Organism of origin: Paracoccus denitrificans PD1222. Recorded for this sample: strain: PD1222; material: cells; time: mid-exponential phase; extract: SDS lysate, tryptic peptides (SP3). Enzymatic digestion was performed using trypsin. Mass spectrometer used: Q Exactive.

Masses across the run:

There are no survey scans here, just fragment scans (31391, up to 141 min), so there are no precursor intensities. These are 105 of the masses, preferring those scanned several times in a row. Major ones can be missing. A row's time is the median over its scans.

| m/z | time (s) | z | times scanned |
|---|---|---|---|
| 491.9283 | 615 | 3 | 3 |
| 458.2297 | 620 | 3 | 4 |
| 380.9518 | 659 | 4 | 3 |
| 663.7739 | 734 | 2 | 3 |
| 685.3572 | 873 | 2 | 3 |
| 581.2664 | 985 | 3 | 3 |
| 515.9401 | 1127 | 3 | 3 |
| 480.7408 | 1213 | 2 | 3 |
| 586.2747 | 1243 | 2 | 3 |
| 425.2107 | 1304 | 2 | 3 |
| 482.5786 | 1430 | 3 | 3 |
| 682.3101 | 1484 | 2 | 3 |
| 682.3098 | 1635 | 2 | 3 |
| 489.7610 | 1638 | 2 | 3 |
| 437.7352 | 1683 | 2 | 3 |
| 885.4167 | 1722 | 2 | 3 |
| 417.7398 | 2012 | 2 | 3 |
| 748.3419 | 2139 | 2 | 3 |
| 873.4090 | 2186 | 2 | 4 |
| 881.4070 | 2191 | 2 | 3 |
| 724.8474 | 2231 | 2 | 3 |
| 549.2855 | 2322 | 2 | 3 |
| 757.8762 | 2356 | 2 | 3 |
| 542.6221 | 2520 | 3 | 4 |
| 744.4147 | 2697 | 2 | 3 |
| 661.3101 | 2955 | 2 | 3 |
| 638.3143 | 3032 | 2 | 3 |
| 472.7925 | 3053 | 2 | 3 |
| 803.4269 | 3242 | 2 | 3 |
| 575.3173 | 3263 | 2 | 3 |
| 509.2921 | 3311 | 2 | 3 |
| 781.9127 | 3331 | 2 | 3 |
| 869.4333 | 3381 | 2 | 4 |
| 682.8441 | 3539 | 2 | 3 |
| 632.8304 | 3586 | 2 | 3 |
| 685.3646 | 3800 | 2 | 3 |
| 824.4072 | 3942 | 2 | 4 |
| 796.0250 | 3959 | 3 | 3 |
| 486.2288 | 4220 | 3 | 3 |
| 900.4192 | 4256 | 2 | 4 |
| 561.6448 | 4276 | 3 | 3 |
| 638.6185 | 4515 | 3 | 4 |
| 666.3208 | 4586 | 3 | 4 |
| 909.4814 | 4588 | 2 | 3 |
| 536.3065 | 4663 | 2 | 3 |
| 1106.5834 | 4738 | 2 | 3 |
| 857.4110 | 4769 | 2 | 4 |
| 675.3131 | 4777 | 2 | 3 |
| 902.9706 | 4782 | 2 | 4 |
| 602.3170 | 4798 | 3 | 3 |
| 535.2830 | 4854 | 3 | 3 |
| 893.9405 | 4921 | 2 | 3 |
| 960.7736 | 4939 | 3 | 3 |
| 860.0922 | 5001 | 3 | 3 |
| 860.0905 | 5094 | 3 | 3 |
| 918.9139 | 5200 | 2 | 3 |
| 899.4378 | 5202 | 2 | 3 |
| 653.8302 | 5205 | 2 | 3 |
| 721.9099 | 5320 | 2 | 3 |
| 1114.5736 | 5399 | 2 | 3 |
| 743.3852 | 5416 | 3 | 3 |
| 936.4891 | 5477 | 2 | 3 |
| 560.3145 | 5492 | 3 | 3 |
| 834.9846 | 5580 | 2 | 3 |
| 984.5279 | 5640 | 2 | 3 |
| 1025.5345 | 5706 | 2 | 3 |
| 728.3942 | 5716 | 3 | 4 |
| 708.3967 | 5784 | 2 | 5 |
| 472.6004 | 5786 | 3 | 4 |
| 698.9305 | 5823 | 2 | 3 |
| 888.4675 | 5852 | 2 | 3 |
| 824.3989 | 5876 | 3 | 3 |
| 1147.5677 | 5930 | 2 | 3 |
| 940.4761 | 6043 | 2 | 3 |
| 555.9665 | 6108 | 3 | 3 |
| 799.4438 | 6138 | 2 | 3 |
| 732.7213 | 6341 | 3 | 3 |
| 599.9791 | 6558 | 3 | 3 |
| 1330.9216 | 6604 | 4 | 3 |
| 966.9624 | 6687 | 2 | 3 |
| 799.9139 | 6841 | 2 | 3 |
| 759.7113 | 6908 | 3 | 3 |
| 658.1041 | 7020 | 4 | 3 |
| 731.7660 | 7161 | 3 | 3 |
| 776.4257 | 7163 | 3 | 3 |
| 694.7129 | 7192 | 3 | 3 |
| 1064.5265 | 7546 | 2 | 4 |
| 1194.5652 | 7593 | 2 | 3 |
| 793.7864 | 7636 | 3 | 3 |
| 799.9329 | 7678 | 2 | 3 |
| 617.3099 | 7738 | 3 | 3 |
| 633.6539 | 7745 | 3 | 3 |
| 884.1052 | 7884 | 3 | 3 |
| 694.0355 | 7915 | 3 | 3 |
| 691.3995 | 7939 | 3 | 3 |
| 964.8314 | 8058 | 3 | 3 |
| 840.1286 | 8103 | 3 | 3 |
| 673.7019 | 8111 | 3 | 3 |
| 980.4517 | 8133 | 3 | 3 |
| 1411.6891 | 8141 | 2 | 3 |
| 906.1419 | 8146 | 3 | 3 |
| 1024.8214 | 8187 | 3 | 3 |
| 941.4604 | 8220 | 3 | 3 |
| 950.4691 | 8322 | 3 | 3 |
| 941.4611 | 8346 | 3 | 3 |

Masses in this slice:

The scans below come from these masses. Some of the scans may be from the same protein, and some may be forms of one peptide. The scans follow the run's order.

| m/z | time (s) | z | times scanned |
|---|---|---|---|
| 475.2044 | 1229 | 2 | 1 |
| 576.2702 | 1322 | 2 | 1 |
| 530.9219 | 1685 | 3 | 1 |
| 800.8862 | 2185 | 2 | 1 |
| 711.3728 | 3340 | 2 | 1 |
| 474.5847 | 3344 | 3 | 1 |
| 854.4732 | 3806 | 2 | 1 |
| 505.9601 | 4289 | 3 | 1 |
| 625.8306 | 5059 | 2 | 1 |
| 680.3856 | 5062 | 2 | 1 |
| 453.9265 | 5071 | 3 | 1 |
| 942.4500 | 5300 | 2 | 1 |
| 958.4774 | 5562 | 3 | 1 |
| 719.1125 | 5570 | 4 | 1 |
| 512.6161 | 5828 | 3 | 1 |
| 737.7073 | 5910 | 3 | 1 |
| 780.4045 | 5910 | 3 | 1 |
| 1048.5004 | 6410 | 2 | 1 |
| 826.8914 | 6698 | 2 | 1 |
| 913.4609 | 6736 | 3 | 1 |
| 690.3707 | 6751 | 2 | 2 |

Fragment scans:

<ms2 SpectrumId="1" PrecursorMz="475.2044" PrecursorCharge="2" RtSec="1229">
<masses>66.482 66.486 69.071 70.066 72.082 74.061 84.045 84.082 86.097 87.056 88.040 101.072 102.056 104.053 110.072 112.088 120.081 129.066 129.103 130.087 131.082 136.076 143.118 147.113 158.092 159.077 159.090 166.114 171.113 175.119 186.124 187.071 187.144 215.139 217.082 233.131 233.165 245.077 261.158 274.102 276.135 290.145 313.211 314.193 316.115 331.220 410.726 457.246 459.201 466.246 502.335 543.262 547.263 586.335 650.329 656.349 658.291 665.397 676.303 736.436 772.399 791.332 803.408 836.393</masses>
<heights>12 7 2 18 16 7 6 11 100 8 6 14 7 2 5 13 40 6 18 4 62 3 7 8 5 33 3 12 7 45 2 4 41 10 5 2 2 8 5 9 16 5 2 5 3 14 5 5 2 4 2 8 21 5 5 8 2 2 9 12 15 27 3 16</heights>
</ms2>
Leading candidate: SADEAWDR
Confidence: 99%
From: DUF1523 family protein (Pden_3896, A1B8W8)
Interpreted peaks:
84.045,Imm-E-H2O
88.040,Imm-D
102.056,Imm-E
112.088,Imm-R-NH3
131.082,a(2)
158.092,y(1)-NH3
159.077,b(2)
159.090,Imm-W
175.119,y(1)
274.102,b(3)
290.145,y(2)
316.115,internal ADE
459.201,y(3)-NH3
547.263,y(4)
658.291,y(5)-H2O
676.303,y(5)
791.332,y(6)

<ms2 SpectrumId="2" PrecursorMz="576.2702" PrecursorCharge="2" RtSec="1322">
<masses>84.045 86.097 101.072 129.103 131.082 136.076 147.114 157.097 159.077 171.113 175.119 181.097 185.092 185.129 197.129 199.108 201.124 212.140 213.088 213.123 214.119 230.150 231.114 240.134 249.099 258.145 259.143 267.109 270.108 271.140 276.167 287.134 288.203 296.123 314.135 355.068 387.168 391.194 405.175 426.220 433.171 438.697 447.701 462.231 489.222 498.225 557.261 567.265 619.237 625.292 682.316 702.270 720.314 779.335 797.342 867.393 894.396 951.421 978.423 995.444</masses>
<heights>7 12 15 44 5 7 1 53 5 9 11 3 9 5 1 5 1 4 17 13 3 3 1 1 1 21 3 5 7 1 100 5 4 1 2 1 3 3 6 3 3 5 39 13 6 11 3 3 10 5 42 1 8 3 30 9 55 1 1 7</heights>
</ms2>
Leading candidate: GVTPDGYADTR
Confidence: 99%
From: Lytic murein transglycosylase (Pden_2510, A1B503)
Interpreted peaks:
129.103,a(2)
136.076,Imm-Y
157.097,b(2)
171.113,internal TP-CO
175.119,y(1)
181.097,internal TP-H2O
185.092,internal PD-CO
199.108,internal TP
201.124,internal VT
213.088,internal PD
230.150,a(3)
240.134,b(3)-H2O
258.145,b(3)
259.143,y(2)-NH3
270.108,internal PDG
276.167,y(2)
296.123,internal TPD-H2O
314.135,internal TPD
391.194,y(3)
433.171,internal PDGY
438.697,y(8)-H2O²⁺
447.701,y(8)²⁺
462.231,y(4)
489.222,y(9)-H2O²⁺
498.225,y(9)²⁺
567.265,prec-H2O²⁺
619.237,internal PDGYAD
625.292,y(5)
682.316,y(6)
779.335,y(7)-H2O
797.342,y(7)
894.396,y(8)
978.423,y(9)-NH3
995.444,y(9)
Likely also present: SAQFYMNHR (2+), giving b(2) 159.077, b(3) 287.134, y(3) 426.220, y(4) 557.261, y(6) 867.393

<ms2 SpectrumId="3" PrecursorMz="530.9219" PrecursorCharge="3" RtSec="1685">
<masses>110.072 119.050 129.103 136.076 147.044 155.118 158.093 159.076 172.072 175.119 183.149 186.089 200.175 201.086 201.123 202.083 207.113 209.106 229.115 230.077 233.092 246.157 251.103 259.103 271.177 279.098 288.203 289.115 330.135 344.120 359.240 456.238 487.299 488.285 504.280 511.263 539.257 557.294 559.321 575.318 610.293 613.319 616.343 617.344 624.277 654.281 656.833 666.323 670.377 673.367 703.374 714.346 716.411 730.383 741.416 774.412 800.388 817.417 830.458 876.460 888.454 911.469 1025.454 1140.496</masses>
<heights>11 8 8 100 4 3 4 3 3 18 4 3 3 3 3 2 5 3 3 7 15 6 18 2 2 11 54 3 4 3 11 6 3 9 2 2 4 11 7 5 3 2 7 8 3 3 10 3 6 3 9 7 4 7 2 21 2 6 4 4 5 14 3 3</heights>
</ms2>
Leading candidate: YDSSNLHAQATDLR
Confidence: 99%
From: DUF1523 family protein (Pden_3896, A1B8W8)
Interpreted peaks:
110.072,Imm-H
136.076,Imm-Y
158.093,y(1)-NH3
175.119,y(1)
202.083,internal SN
209.106,internal HA
251.103,a(2)
271.177,y(2)-NH3
279.098,b(2)
288.203,y(2)
289.115,internal SSN
456.238,y(8)²⁺
504.280,y(4)
575.318,y(5)
613.319,y(11)²⁺
656.833,y(12)²⁺
703.374,y(6)
714.346,y(13)²⁺
774.412,y(7)
911.469,y(8)
Likely also present: DNNVEQALR (2+), giving b(2) 230.077, b(3) 344.120, y(3) 359.240, y(4) 487.299, y(5) 616.343

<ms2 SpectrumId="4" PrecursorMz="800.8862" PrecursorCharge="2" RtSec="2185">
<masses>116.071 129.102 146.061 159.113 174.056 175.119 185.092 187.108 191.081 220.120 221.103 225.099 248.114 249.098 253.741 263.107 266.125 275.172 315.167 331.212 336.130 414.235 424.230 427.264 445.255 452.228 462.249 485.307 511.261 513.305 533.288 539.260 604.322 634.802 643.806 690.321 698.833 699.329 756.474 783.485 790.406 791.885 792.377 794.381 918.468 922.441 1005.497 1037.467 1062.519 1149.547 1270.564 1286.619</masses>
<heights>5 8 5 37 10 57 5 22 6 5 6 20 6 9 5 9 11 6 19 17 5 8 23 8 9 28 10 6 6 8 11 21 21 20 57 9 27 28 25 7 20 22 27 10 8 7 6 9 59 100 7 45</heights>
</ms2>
Leading candidate: SVQHSGSQWAAMGVR
Confidence: 99%
From: Lytic murein transglycosylase (Pden_2510, A1B503)
Interpreted peaks:
159.113,a(2)
175.119,y(1)
187.108,b(2)
225.099,internal HS
266.125,internal QH
315.167,b(3)
331.212,y(3)
424.230,a(4)
452.228,b(4)
462.249,y(4)
511.261,a(5)
533.288,y(5)
539.260,b(5)
604.322,y(6)
634.802,y(12)-H2O²⁺
643.806,y(12)²⁺
698.833,y(13)-H2O²⁺
699.329,y(13)-NH3²⁺
790.406,y(7)
791.885,prec-H2O²⁺
792.377,prec-NH3²⁺
918.468,y(8)
1005.497,y(9)
1062.519,y(10)
1149.547,y(11)
1270.564,b(12)
1286.619,y(12)

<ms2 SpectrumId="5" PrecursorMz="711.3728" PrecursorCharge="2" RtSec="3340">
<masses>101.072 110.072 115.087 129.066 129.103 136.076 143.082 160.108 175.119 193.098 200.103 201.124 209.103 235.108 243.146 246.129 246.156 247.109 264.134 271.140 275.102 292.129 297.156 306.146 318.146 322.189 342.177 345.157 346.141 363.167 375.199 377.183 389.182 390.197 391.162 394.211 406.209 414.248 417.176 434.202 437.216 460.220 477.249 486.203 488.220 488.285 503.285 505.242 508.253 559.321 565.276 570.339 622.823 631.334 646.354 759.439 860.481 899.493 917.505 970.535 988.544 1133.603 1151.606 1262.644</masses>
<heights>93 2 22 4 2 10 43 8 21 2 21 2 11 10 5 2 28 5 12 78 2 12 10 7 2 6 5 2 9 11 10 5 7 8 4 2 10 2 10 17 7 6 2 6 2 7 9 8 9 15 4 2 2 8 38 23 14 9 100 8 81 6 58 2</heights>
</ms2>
Leading candidate: AAQYAGTLSAIEAR
Confidence: 99%
From: Lytic murein transglycosylase (Pden_2510, A1B503)
Interpreted peaks:
101.072,Imm-Q
115.087,a(2)
129.066,internal AG
136.076,Imm-Y
143.082,b(2)
175.119,y(1)
200.103,internal AQ
201.124,internal LS
235.108,internal YA
243.146,a(3)
246.156,y(2)
264.134,internal QY-CO
271.140,b(3)
292.129,internal QY
363.167,internal AQY
375.199,y(3)
406.209,a(4)
417.176,b(4)-NH3
434.202,b(4)
477.249,a(5)
488.285,y(4)
505.242,b(5)
559.321,y(5)
631.334,y(12)-H2O²⁺
646.354,y(6)
759.439,y(7)
860.481,y(8)
899.493,y(9)-H2O
917.505,y(9)
970.535,y(10)-H2O
988.544,y(10)
1133.603,y(11)-H2O
1151.606,y(11)
1262.644,y(12)-NH3

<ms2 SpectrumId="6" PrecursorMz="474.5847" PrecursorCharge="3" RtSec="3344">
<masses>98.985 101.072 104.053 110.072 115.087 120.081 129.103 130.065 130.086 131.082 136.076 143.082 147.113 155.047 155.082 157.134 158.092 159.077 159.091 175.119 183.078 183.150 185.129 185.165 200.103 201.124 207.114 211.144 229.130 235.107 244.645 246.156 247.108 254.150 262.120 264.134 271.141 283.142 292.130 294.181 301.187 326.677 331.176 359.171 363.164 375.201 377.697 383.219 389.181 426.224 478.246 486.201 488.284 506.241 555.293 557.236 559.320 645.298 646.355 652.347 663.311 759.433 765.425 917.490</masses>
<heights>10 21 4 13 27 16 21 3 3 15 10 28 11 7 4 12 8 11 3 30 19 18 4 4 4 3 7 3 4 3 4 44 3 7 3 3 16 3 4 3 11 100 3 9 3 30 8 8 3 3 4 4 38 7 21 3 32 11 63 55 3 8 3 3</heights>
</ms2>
The same neutral mass as scan 5, in a different charge state and at about the same time. The peaks in common include that scan's b(3), y(1), y(2), y(3), y(4), y(5), y(6) and y(7).
Leading candidate: AAQYAGTLSAIEAR
Confidence: 99%
From: Lytic murein transglycosylase (Pden_2510, A1B503)
Interpreted peaks:
101.072,Imm-Q
115.087,a(2)
131.082,internal GT-CO
136.076,Imm-Y
143.082,b(2)
157.134,internal AI-CO
158.092,y(1)-NH3
159.077,internal GT
175.119,y(1)
185.129,internal AI
200.103,internal AQ
201.124,internal LS
207.114,internal YA-CO
229.130,y(2)-NH3
235.107,internal YA
244.645,y(4)²⁺
246.156,y(2)
264.134,internal QY-CO
271.141,b(3)
292.130,internal QY
363.164,internal AQY
375.201,y(3)
488.284,y(4)
559.320,y(5)
645.298,b(7)-H2O
646.355,y(6)
663.311,b(7)
759.433,y(7)

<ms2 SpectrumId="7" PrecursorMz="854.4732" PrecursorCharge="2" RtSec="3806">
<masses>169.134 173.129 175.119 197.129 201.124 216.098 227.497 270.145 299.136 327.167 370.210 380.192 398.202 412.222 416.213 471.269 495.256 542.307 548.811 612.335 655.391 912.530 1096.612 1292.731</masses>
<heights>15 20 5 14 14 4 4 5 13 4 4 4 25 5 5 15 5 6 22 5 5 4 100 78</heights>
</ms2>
Leading candidate: TVSGAPVPSGSILAPAGAR
Confidence: 90%
From: Lytic murein transglycosylase (Pden_2510, A1B503)
Interpreted peaks:
169.134,internal PV-CO
173.129,a(2)
175.119,y(1)
197.129,internal PV
201.124,b(2)
216.098,internal SGA
270.145,b(3)-H2O
327.167,b(4)-H2O
398.202,b(5)-H2O
416.213,b(5)
471.269,y(5)
495.256,b(6)-H2O
542.307,y(6)
548.811,y(12)²⁺
612.335,b(7)
655.391,y(7)
912.530,y(10)
1096.612,y(12)
1292.731,y(14)

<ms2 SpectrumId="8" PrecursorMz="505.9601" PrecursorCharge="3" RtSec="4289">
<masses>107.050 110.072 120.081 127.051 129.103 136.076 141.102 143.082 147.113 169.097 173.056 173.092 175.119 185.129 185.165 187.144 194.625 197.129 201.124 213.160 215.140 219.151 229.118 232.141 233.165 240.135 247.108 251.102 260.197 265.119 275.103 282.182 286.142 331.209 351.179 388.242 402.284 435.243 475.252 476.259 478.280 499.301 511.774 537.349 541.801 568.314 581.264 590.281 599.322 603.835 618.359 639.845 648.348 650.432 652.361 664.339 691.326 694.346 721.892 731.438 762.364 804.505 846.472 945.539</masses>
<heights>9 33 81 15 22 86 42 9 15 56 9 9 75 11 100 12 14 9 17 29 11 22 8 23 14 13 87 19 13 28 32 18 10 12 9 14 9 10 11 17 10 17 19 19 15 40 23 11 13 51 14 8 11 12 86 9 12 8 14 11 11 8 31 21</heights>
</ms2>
Leading candidate: IVPALATLAYDGRR
Confidence: 99%
From: Lytic murein transglycosylase (Pden_2510, A1B503)
Interpreted peaks:
136.076,Imm-Y
175.119,y(1)
185.165,a(2)
194.625,y(3)²⁺
213.160,b(2)
282.182,internal PAL
388.242,y(3)
435.243,y(12)³⁺
476.259,y(8)²⁺
511.774,y(9)²⁺
568.314,y(10)²⁺
603.835,y(11)²⁺
652.361,y(12)²⁺
Likely also present: VIELDLAATDADAAK (3+), giving y(1) 147.113, y(5) 475.252, y(6) 590.281, y(7) 691.326, y(8) 762.364

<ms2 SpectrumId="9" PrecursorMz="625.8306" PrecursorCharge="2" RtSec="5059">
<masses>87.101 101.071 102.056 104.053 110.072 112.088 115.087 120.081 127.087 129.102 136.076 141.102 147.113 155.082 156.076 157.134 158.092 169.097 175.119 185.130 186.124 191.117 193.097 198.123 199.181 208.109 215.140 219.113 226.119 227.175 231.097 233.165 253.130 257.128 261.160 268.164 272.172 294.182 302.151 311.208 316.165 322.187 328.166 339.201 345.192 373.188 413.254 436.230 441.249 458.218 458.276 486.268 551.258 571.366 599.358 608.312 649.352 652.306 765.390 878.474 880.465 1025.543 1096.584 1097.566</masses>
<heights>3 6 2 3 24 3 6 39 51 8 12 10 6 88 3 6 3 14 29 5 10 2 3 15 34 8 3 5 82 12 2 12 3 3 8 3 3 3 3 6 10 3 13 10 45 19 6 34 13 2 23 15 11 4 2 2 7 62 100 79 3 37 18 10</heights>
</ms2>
Leading candidate: GPAFLITDNFR
Confidence: 99%
From: Lytic murein transglycosylase (Pden_2510, A1B503)
Interpreted peaks:
112.088,Imm-R-NH3
120.081,Imm-F
127.087,a(2)
141.102,internal PA-CO
155.082,b(2)
158.092,y(1)-NH3
169.097,internal PA
175.119,y(1)
191.117,internal AF-CO
198.123,a(3)
199.181,internal LI-CO
208.109,b(3)-H2O
215.140,internal IT
219.113,internal AF
226.119,b(3)
227.175,internal LI
233.165,internal FL-CO
261.160,internal FL
316.165,internal PAF
322.187,y(2)
345.192,a(4)
373.188,b(4)
436.230,y(3)
458.276,a(5)
486.268,b(5)
551.258,y(4)
599.358,b(6)
652.306,y(5)
765.390,y(6)
878.474,y(7)
1025.543,y(8)
1096.584,y(9)

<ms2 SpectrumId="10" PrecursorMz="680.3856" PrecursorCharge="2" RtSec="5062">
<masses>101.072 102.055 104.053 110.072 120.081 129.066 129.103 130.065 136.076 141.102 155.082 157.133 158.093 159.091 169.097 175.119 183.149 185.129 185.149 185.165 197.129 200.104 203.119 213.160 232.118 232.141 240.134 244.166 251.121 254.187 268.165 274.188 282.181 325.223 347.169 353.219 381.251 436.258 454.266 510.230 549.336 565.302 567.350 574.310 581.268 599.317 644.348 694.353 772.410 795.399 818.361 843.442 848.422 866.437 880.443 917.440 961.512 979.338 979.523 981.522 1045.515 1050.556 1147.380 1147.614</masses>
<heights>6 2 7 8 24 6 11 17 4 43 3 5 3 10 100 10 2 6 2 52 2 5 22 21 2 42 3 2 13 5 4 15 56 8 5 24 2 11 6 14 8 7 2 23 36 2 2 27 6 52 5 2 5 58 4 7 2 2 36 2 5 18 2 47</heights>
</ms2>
Against scan 8, the neutral mass is about 156.10 Da lighter. Shared peaks include scan 8's b(2) and y(1). Moved by the same mass, divided by the ion's charge: scan 8's y(3) to 232.141 (y(2) here), y(12)²⁺ to 574.310 (y(11)²⁺ here).
Leading candidate: IVPALATLAYDGR
Confidence: 99%
From: Lytic murein transglycosylase (Pden_2510, A1B503)
Interpreted peaks:
136.076,Imm-Y
141.102,internal PA-CO
157.133,internal AL-CO
158.093,y(1)-NH3
169.097,internal PA
175.119,y(1)
185.129,internal AL
185.165,a(2)
197.129,internal VP
213.160,b(2)
232.141,y(2)
268.165,internal VPA
282.181,internal PAL
347.169,y(3)
353.219,internal PALA
381.251,b(4)
454.266,internal PALAT
510.230,y(4)
565.302,y(11)-H2O²⁺
567.350,internal PALATL
574.310,y(11)²⁺
581.268,y(5)
694.353,y(6)
795.399,y(7)
848.422,y(8)-H2O
866.437,y(8)
961.512,y(9)-H2O
979.523,y(9)
1050.556,y(10)
1147.614,y(11)

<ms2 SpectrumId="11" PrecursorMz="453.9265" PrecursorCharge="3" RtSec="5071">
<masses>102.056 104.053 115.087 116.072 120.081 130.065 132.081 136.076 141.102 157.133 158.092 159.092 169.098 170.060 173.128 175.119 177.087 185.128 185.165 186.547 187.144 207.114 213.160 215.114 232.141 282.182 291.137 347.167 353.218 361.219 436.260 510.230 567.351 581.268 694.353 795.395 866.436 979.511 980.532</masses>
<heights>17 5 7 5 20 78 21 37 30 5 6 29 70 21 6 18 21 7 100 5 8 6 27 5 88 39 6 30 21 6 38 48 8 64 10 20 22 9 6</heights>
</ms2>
Same neutral mass as scan 10, at another charge and at about the same time. The peaks in common include scan 10's y(1), y(2), y(3), y(4), y(5), y(6), y(7) and y(8).
Leading candidate: IVPALATLAYDGR
Confidence: 99%
From: Lytic murein transglycosylase (Pden_2510, A1B503)
Interpreted peaks:
136.076,Imm-Y
141.102,internal PA-CO
157.133,internal AL-CO
158.092,y(1)-NH3
169.098,internal PA
175.119,y(1)
185.128,internal AL
185.165,a(2)
213.160,b(2)
215.114,y(2)-NH3
232.141,y(2)
282.182,internal PAL
291.137,y(5)²⁺
347.167,y(3)
353.218,internal PALA
510.230,y(4)
567.351,internal PALATL
581.268,y(5)
694.353,y(6)
795.395,y(7)
866.436,y(8)

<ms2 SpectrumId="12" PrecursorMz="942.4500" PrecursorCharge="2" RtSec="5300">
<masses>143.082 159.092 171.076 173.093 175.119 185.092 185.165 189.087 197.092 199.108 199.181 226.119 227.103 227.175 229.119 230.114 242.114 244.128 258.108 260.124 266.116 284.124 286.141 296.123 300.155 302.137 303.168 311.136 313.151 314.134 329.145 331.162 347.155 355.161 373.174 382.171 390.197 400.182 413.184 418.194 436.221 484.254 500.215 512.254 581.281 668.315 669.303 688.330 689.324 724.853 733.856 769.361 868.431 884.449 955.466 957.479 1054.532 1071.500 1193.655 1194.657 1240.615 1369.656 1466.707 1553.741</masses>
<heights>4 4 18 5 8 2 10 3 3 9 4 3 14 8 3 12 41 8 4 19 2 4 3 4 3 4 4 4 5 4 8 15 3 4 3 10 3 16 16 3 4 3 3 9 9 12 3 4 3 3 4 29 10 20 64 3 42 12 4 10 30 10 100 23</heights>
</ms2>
Leading candidate: STAASPEWVSVTSYGWR
Confidence: 99%
From: DUF1523 family protein (Pden_3896, A1B8W8)
Interpreted peaks:
143.082,internal AA
159.092,Imm-W
171.076,b(2)-H2O
173.093,internal TA
175.119,y(1)
185.092,internal SP
189.087,b(2)
199.108,internal PE-CO
226.119,internal TAA-H2O
227.103,internal PE
230.114,internal AAS
242.114,b(3)-H2O
244.128,internal TAA
260.124,b(3)
296.123,internal SPE-H2O
303.168,a(4)
313.151,b(4)-H2O
314.134,internal SPE
331.162,b(4)
390.197,a(5)
400.182,b(5)-H2O
413.184,internal PEW
418.194,b(5)
500.215,internal SPEW
512.254,internal PEWV
581.281,y(4)
668.315,y(5)
724.853,y(12)-H2O²⁺
733.856,y(12)²⁺
769.361,y(6)
868.431,y(7)
955.466,y(8)
1054.532,y(9)
1240.615,y(10)
1369.656,y(11)
1553.741,y(13)

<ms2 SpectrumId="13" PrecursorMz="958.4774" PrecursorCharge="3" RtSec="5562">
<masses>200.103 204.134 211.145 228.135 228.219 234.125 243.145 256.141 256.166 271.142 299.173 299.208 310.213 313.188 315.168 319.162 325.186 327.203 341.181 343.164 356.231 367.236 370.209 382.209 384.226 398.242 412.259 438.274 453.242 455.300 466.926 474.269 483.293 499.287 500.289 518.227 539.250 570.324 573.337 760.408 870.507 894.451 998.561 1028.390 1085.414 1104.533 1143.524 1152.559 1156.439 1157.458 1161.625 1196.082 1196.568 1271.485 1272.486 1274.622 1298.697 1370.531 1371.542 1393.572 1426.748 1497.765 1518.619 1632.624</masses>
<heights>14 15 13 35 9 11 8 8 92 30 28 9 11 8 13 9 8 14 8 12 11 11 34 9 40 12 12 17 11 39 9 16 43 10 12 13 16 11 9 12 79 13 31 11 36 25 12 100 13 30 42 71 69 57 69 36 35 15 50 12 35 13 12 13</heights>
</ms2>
Leading candidate: ALAAGVSPGTFDSAMAGAHYQPSIVALDR
Confidence: 90%
From: Lytic murein transglycosylase (Pden_2510, A1B503)
Interpreted peaks:
200.103,internal AAG
228.135,internal AGV
256.166,b(3)
299.173,internal AAGV
299.208,a(4)
313.188,internal LAAG
315.168,internal AGVS
327.203,b(4)
341.181,internal GVSP
343.164,internal SPGT
356.231,a(5)
384.226,b(5)
455.300,a(6)
474.269,y(4)
483.293,b(6)
518.227,internal PGTFD
570.324,b(7)
573.337,y(5)
870.507,y(8)
998.561,y(9)
1152.559,y(22)²⁺
1161.625,y(10)
1196.082,y(23)²⁺
1298.697,y(11)
1426.748,y(13)

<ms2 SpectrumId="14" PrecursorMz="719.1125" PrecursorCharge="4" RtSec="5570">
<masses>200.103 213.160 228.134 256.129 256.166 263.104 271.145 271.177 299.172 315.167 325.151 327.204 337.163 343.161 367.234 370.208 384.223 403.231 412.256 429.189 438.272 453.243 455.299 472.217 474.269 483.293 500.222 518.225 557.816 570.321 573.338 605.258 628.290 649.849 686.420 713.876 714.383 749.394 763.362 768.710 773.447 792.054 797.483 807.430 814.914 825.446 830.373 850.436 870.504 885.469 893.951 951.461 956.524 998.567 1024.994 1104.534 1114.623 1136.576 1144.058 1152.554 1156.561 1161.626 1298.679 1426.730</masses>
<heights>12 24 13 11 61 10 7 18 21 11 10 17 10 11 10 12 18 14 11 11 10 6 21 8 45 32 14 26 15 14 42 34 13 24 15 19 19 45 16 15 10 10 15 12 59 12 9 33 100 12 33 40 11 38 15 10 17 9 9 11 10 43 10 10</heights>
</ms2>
Same neutral mass as scan 13, in a different charge state and at about the same time. Shared peaks include that scan's y(4), y(5), y(8), y(9), y(10), y(11), y(13) and y(22)²⁺.
Leading candidate: ALAAGVSPGTFDSAMAGAHYQPSIVALDR
Confidence: 99%
From: Lytic murein transglycosylase (Pden_2510, A1B503)
Interpreted peaks:
200.103,internal AAG
213.160,internal IV
228.134,internal AGV
256.129,internal PGT
256.166,b(3)
263.104,internal FD
299.172,internal AAGV
315.167,internal AGVS
327.204,b(4)
337.163,internal AGAH
343.161,internal SPGT
384.223,b(5)
403.231,y(3)
429.189,internal HYQ
455.299,a(6)
474.269,y(4)
483.293,b(6)
500.222,internal AHYQ
518.225,internal PGTFD
570.321,b(7)
573.338,y(5)
605.258,internal PGTFDS
649.849,y(11)²⁺
686.420,y(6)
713.876,y(13)²⁺
714.383,y(13)²⁺ 13C
749.394,y(14)²⁺
768.710,y(22)³⁺
773.447,y(7)
807.430,b(10)-H2O
814.914,y(15)²⁺
825.446,b(10)
850.436,y(16)²⁺
870.504,y(8)
893.951,y(17)²⁺
951.461,y(18)²⁺
998.567,y(9)
1024.994,y(19)²⁺
1144.058,y(22)-NH3²⁺
1152.554,y(22)²⁺
1156.561,b(13)-H2O
1161.626,y(10)
1298.679,y(11)
1426.730,y(13)

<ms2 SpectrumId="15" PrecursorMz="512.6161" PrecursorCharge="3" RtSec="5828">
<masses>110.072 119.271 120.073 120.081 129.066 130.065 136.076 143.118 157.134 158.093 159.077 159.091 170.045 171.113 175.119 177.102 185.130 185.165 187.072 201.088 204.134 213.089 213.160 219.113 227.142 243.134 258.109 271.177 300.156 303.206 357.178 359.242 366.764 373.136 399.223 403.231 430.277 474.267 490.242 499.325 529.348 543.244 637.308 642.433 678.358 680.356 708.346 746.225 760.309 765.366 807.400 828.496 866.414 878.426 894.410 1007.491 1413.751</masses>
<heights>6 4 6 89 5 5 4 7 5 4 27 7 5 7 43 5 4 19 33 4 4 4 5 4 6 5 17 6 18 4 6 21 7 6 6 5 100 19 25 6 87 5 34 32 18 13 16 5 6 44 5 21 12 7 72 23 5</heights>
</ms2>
Leading candidate: RGEFFAGELVAALR
Confidence: 99%
From: Lytic murein transglycosylase (Pden_2510, A1B503)
Interpreted peaks:
120.081,Imm-F
129.066,internal AG
143.118,internal VA-CO
157.134,internal AL-CO
158.093,y(1)-NH3
159.077,internal GE-CO
171.113,internal VA
175.119,y(1)
185.130,internal AL
185.165,internal LV-CO
187.072,internal GE
213.160,internal LV
219.113,internal FA
243.134,internal EL
258.109,internal AGE
271.177,y(2)-NH3
300.156,internal GEL
359.242,y(3)
399.223,internal GELV
430.277,y(4)
490.242,b(4)
529.348,y(5)
637.308,b(5)
642.433,y(6)
680.356,a(6)
708.346,b(6)
765.366,b(7)
828.496,y(8)
866.414,a(8)
894.410,b(8)
1007.491,b(9)

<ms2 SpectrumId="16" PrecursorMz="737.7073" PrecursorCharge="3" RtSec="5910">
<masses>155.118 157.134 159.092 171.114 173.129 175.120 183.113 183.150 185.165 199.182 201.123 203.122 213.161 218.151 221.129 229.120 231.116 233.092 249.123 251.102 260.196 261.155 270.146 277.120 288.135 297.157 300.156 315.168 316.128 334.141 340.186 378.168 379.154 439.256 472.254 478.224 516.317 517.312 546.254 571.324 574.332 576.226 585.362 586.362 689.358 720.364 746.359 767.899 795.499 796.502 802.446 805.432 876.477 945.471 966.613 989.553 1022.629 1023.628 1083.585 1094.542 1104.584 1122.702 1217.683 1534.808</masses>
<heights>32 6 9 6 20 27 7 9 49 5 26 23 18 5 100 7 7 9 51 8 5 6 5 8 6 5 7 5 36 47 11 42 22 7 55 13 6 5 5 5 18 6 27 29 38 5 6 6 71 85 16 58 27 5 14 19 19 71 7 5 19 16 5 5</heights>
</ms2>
Leading candidate: QSEFTKPIWEYLDGAIGTR
Confidence: 90%
From: Lytic murein transglycosylase (Pden_2510, A1B503)
Interpreted peaks:
159.092,Imm-W
175.120,y(1)
517.312,y(5)
574.332,y(6)
576.226,b(5)-NH3
689.358,y(7)
802.446,y(8)
1094.542,y(10)

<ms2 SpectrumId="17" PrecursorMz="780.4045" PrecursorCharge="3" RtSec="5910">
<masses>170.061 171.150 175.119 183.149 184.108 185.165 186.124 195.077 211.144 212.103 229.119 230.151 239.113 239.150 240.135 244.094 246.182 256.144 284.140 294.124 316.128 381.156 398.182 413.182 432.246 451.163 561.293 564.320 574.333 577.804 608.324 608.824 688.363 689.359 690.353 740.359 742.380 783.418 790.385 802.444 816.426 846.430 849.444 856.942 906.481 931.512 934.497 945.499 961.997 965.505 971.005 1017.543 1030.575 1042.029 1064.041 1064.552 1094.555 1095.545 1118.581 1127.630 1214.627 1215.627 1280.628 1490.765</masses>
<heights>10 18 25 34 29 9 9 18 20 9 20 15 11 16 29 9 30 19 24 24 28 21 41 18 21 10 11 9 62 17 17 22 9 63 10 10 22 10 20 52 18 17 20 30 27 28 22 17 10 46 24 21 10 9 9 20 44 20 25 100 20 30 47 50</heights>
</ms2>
Compared with scan 16, this peptide measures about 128.09 Da heavier. The peaks in common include scan 16's y(1), y(6), y(7), y(8) and y(10).
Leading candidate: KQSEFTKPIWEYLDGAIGTR
Confidence: 90%
From: Lytic murein transglycosylase (Pden_2510, A1B503)
Interpreted peaks:
175.119,y(1)
239.150,b(2)-H2O
240.135,b(2)-NH3
244.094,internal DGA
574.333,y(6)
689.359,y(7)
802.444,y(8)
849.444,b(7)
965.505,y(9)
1042.029,y(18)²⁺
1094.555,y(10)
1280.628,y(11)
1490.765,y(13)
Likely also present: NPWEVFAETHPVGTVIEGEVK (3+), giving b(2) 212.103, y(2) 246.182, b(3) 398.182, y(4) 432.246, y(5) 561.293, y(9) 931.512, y(10) 1030.575, y(11) 1127.630

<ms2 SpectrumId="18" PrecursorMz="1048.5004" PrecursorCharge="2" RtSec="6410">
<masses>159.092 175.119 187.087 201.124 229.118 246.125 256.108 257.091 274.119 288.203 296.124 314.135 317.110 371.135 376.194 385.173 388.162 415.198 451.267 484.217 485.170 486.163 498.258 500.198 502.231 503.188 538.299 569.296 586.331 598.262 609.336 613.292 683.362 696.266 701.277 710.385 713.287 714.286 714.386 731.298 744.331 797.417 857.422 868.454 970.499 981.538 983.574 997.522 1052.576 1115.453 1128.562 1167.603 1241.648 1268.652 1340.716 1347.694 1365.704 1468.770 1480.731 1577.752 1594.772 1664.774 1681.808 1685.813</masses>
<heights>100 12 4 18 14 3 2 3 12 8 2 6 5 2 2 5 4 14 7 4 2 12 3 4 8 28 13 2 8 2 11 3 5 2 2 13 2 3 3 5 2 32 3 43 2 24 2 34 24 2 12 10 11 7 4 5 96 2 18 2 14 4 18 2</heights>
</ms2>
Leading candidate: DIWSNDPTDALASTASYLR
Confidence: 99%
From: Lytic murein transglycosylase (Pden_2510, A1B503)
Interpreted peaks:
159.092,Imm-W
175.119,y(1)
201.124,a(2)
229.118,b(2)
246.125,internal WS-CO
256.108,internal WS-H2O
274.119,internal WS
288.203,y(2)
296.124,internal DPT-H2O
314.135,internal DPT
317.110,internal SND
385.173,internal PTDA
388.162,internal WSN
415.198,b(3)
451.267,y(3)
484.217,b(4)-H2O
498.258,internal PTDAL
502.231,b(4)
503.188,internal WSND
538.299,y(4)
569.296,internal PTDALA
598.262,b(5)-H2O
609.336,y(5)
683.362,y(13)²⁺
710.385,y(6)
713.287,b(6)-H2O
731.298,b(6)
797.417,y(7)
868.454,y(8)
981.538,y(9)
1052.576,y(10)
1167.603,y(11)
1268.652,y(12)
1347.694,y(13)-H2O
1365.704,y(13)
1480.731,y(14)
1577.752,y(15)-NH3
1594.772,y(15)
1664.774,y(16)-NH3
1681.808,y(16)

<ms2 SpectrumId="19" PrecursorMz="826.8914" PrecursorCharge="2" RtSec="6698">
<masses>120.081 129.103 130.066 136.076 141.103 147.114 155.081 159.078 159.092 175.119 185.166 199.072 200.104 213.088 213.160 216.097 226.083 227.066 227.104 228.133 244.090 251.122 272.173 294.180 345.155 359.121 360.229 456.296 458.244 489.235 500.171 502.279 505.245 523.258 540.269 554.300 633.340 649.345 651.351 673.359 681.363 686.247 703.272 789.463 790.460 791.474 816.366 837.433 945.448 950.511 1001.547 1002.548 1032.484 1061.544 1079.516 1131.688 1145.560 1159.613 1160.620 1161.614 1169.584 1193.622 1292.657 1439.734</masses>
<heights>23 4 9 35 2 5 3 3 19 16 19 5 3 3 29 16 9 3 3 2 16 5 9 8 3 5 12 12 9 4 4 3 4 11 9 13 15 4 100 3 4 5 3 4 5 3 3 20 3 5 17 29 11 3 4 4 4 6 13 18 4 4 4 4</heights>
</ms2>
Leading candidate: NEDTGWIWPPYFK
Confidence: 99%
From: DUF1523 family protein (Pden_3896, A1B8W8)
Interpreted peaks:
120.081,Imm-F
129.103,y(1)-H2O
136.076,Imm-Y
147.114,y(1)
159.078,internal TG
159.092,Imm-W
216.097,a(2)
226.083,b(2)-H2O
227.066,b(2)-NH3
294.180,y(2)
345.155,internal TGW
359.121,b(3)
458.244,internal TGWI
505.245,internal PPYF
554.300,y(4)
651.351,y(5)
686.247,b(6)-NH3
703.272,b(6)
837.433,y(6)
950.511,y(7)
1193.622,y(9)

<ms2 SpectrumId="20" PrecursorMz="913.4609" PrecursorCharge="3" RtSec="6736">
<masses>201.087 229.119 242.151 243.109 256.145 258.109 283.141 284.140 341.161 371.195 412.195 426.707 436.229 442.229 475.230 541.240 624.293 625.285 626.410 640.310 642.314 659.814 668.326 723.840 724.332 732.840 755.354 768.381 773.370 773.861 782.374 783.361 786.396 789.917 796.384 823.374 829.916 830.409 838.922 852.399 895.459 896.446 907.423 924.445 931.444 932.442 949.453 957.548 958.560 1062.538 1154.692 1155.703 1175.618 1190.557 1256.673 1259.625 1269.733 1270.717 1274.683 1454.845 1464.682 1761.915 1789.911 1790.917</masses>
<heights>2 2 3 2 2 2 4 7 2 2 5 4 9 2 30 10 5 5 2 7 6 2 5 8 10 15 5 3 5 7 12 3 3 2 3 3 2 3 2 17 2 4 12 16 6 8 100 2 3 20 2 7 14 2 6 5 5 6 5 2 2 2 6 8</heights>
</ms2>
Leading candidate: QNGWRPGQPWGAEVILPPGFDFNR
Confidence: 99%
From: Lytic murein transglycosylase (Pden_2510, A1B503)
Interpreted peaks:
201.087,internal AE
229.119,internal EV
243.109,b(2)
256.145,internal PW-CO
258.109,internal GAE
283.141,internal PGQ
284.140,internal PW
341.161,internal PWG
412.195,internal QPW
426.707,y(7)²⁺
436.229,y(3)
475.230,y(8)²⁺
541.240,internal PWGAE
624.293,b(5)-H2O
625.285,b(5)-NH3
640.310,internal PWGAEV
642.314,b(5)
659.814,b(12)-NH3²⁺
668.326,b(12)²⁺
723.840,b(13)-H2O²⁺
724.332,b(13)-NH3²⁺
732.840,b(13)²⁺
755.354,y(6)
773.370,b(14)-H2O²⁺
773.861,b(14)-NH3²⁺
782.374,b(14)²⁺
796.384,b(7)
829.916,b(15)-H2O²⁺
830.409,b(15)-NH3²⁺
838.922,b(15)²⁺
852.399,y(7)
895.459,b(16)²⁺
896.446,a(8)
907.423,b(8)-NH3
924.445,b(8)
931.444,y(8)-H2O
932.442,y(8)-NH3
949.453,y(8)
1062.538,y(9)
1175.618,y(10)
1190.557,b(10)-NH3
1256.673,y(11)-H2O
1274.683,y(11)
1464.682,b(13)
1761.915,a(16)
1789.911,b(16)
1790.917,b(16) 13C

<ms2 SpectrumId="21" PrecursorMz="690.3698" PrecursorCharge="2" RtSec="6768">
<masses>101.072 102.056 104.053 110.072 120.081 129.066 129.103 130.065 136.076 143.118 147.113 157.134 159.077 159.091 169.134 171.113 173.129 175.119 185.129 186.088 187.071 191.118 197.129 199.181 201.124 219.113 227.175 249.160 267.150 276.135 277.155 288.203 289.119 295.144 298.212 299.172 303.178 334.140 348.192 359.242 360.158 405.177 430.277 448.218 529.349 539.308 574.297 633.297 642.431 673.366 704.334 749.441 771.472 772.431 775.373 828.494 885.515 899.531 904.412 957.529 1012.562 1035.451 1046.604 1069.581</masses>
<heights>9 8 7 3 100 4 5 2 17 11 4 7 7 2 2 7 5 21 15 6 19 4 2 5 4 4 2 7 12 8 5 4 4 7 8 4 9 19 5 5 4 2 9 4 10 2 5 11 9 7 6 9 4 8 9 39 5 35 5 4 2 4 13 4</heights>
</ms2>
Relative to scan 15, this peptide measures about 156.10 Da lighter. Recurring here: scan 15's y(1), y(3), y(4), y(5), y(6) and y(8). Shifted by that mass: that scan's b(4) to 334.140 (b(3) here).
Leading candidate: GEFFAGELVAALR
Confidence: 99%
From: Lytic murein transglycosylase (Pden_2510, A1B503)
Interpreted peaks:
101.072,internal AG-CO
102.056,Imm-E
120.081,Imm-F
129.066,internal AG
143.118,internal VA-CO
157.134,internal AL-CO
159.077,a(2)
171.113,internal VA
175.119,y(1)
185.129,internal AL
187.071,b(2)
191.118,internal FA-CO
219.113,internal FA
267.150,internal FF-CO
276.135,internal FAG
288.203,y(2)
295.144,internal FF
334.140,b(3)
359.242,y(3)
405.177,internal FAGE
430.277,y(4)
529.349,y(5)
642.431,y(6)
771.472,y(7)
828.494,y(8)
899.531,y(9)
1046.604,y(10)
Likely also present: LYAVQALFQMEAAGQSADR (3+), giving b(2) 277.155, b(3) 348.192, y(4) 448.218, y(6) 633.297, y(7) 704.334, y(8) 775.373, y(9) 904.412, y(10) 1035.451

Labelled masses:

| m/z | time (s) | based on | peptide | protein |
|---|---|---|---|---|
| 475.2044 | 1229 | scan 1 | SADEAWDR | DUF1523 family protein (A1B8W8) |
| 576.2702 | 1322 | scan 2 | GVTPDGYADTR | Lytic murein transglycosylase (A1B503) |
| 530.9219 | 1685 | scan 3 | YDSSNLHAQATDLR | DUF1523 family protein (A1B8W8) |
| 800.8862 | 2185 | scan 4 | SVQHSGSQWAAMGVR | Lytic murein transglycosylase (A1B503) |
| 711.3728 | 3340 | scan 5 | AAQYAGTLSAIEAR | Lytic murein transglycosylase (A1B503) |
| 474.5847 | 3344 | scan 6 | AAQYAGTLSAIEAR | Lytic murein transglycosylase (A1B503) |
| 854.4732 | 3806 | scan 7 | TVSGAPVPSGSILAPAGAR | Lytic murein transglycosylase (A1B503) |
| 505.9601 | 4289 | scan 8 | IVPALATLAYDGRR | Lytic murein transglycosylase (A1B503) |
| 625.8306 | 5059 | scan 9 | GPAFLITDNFR | Lytic murein transglycosylase (A1B503) |
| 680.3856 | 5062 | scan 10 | IVPALATLAYDGR | Lytic murein transglycosylase (A1B503) |
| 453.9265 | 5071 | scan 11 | IVPALATLAYDGR | Lytic murein transglycosylase (A1B503) |
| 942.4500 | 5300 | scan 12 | STAASPEWVSVTSYGWR | DUF1523 family protein (A1B8W8) |
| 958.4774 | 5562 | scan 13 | ALAAGVSPGTFDSAMAGAHYQPSIVALDR | Lytic murein transglycosylase (A1B503) |
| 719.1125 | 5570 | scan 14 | ALAAGVSPGTFDSAMAGAHYQPSIVALDR | Lytic murein transglycosylase (A1B503) |
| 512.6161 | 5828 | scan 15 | RGEFFAGELVAALR | Lytic murein transglycosylase (A1B503) |
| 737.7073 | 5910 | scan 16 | QSEFTKPIWEYLDGAIGTR | Lytic murein transglycosylase (A1B503) |
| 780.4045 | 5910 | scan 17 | KQSEFTKPIWEYLDGAIGTR | Lytic murein transglycosylase (A1B503) |
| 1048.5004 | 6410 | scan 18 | DIWSNDPTDALASTASYLR | Lytic murein transglycosylase (A1B503) |
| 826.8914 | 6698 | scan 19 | NEDTGWIWPPYFK | DUF1523 family protein (A1B8W8) |
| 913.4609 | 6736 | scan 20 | QNGWRPGQPWGAEVILPPGFDFNR | Lytic murein transglycosylase (A1B503) |
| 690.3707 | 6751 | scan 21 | GEFFAGELVAALR | Lytic murein transglycosylase (A1B503) |

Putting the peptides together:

- Scans 1, 3, 12 and 19: 4 peptides of DUF1523 family protein (Pden_3896, A1B8W8). These scans cover residues 83-126 and 186-193 of its 219 residues.
- Scans 2, 4, 5, 6, 7, 8, 9, 10, 11, 13, 14, 15, 16, 17, 18, 20 and 21: 14 peptides of Lytic murein transglycosylase (Pden_2510, A1B503). These scans cover residues 63-111, 119-132, 159-185, 229-271, 275-319 and 400-410 of its 417 residues.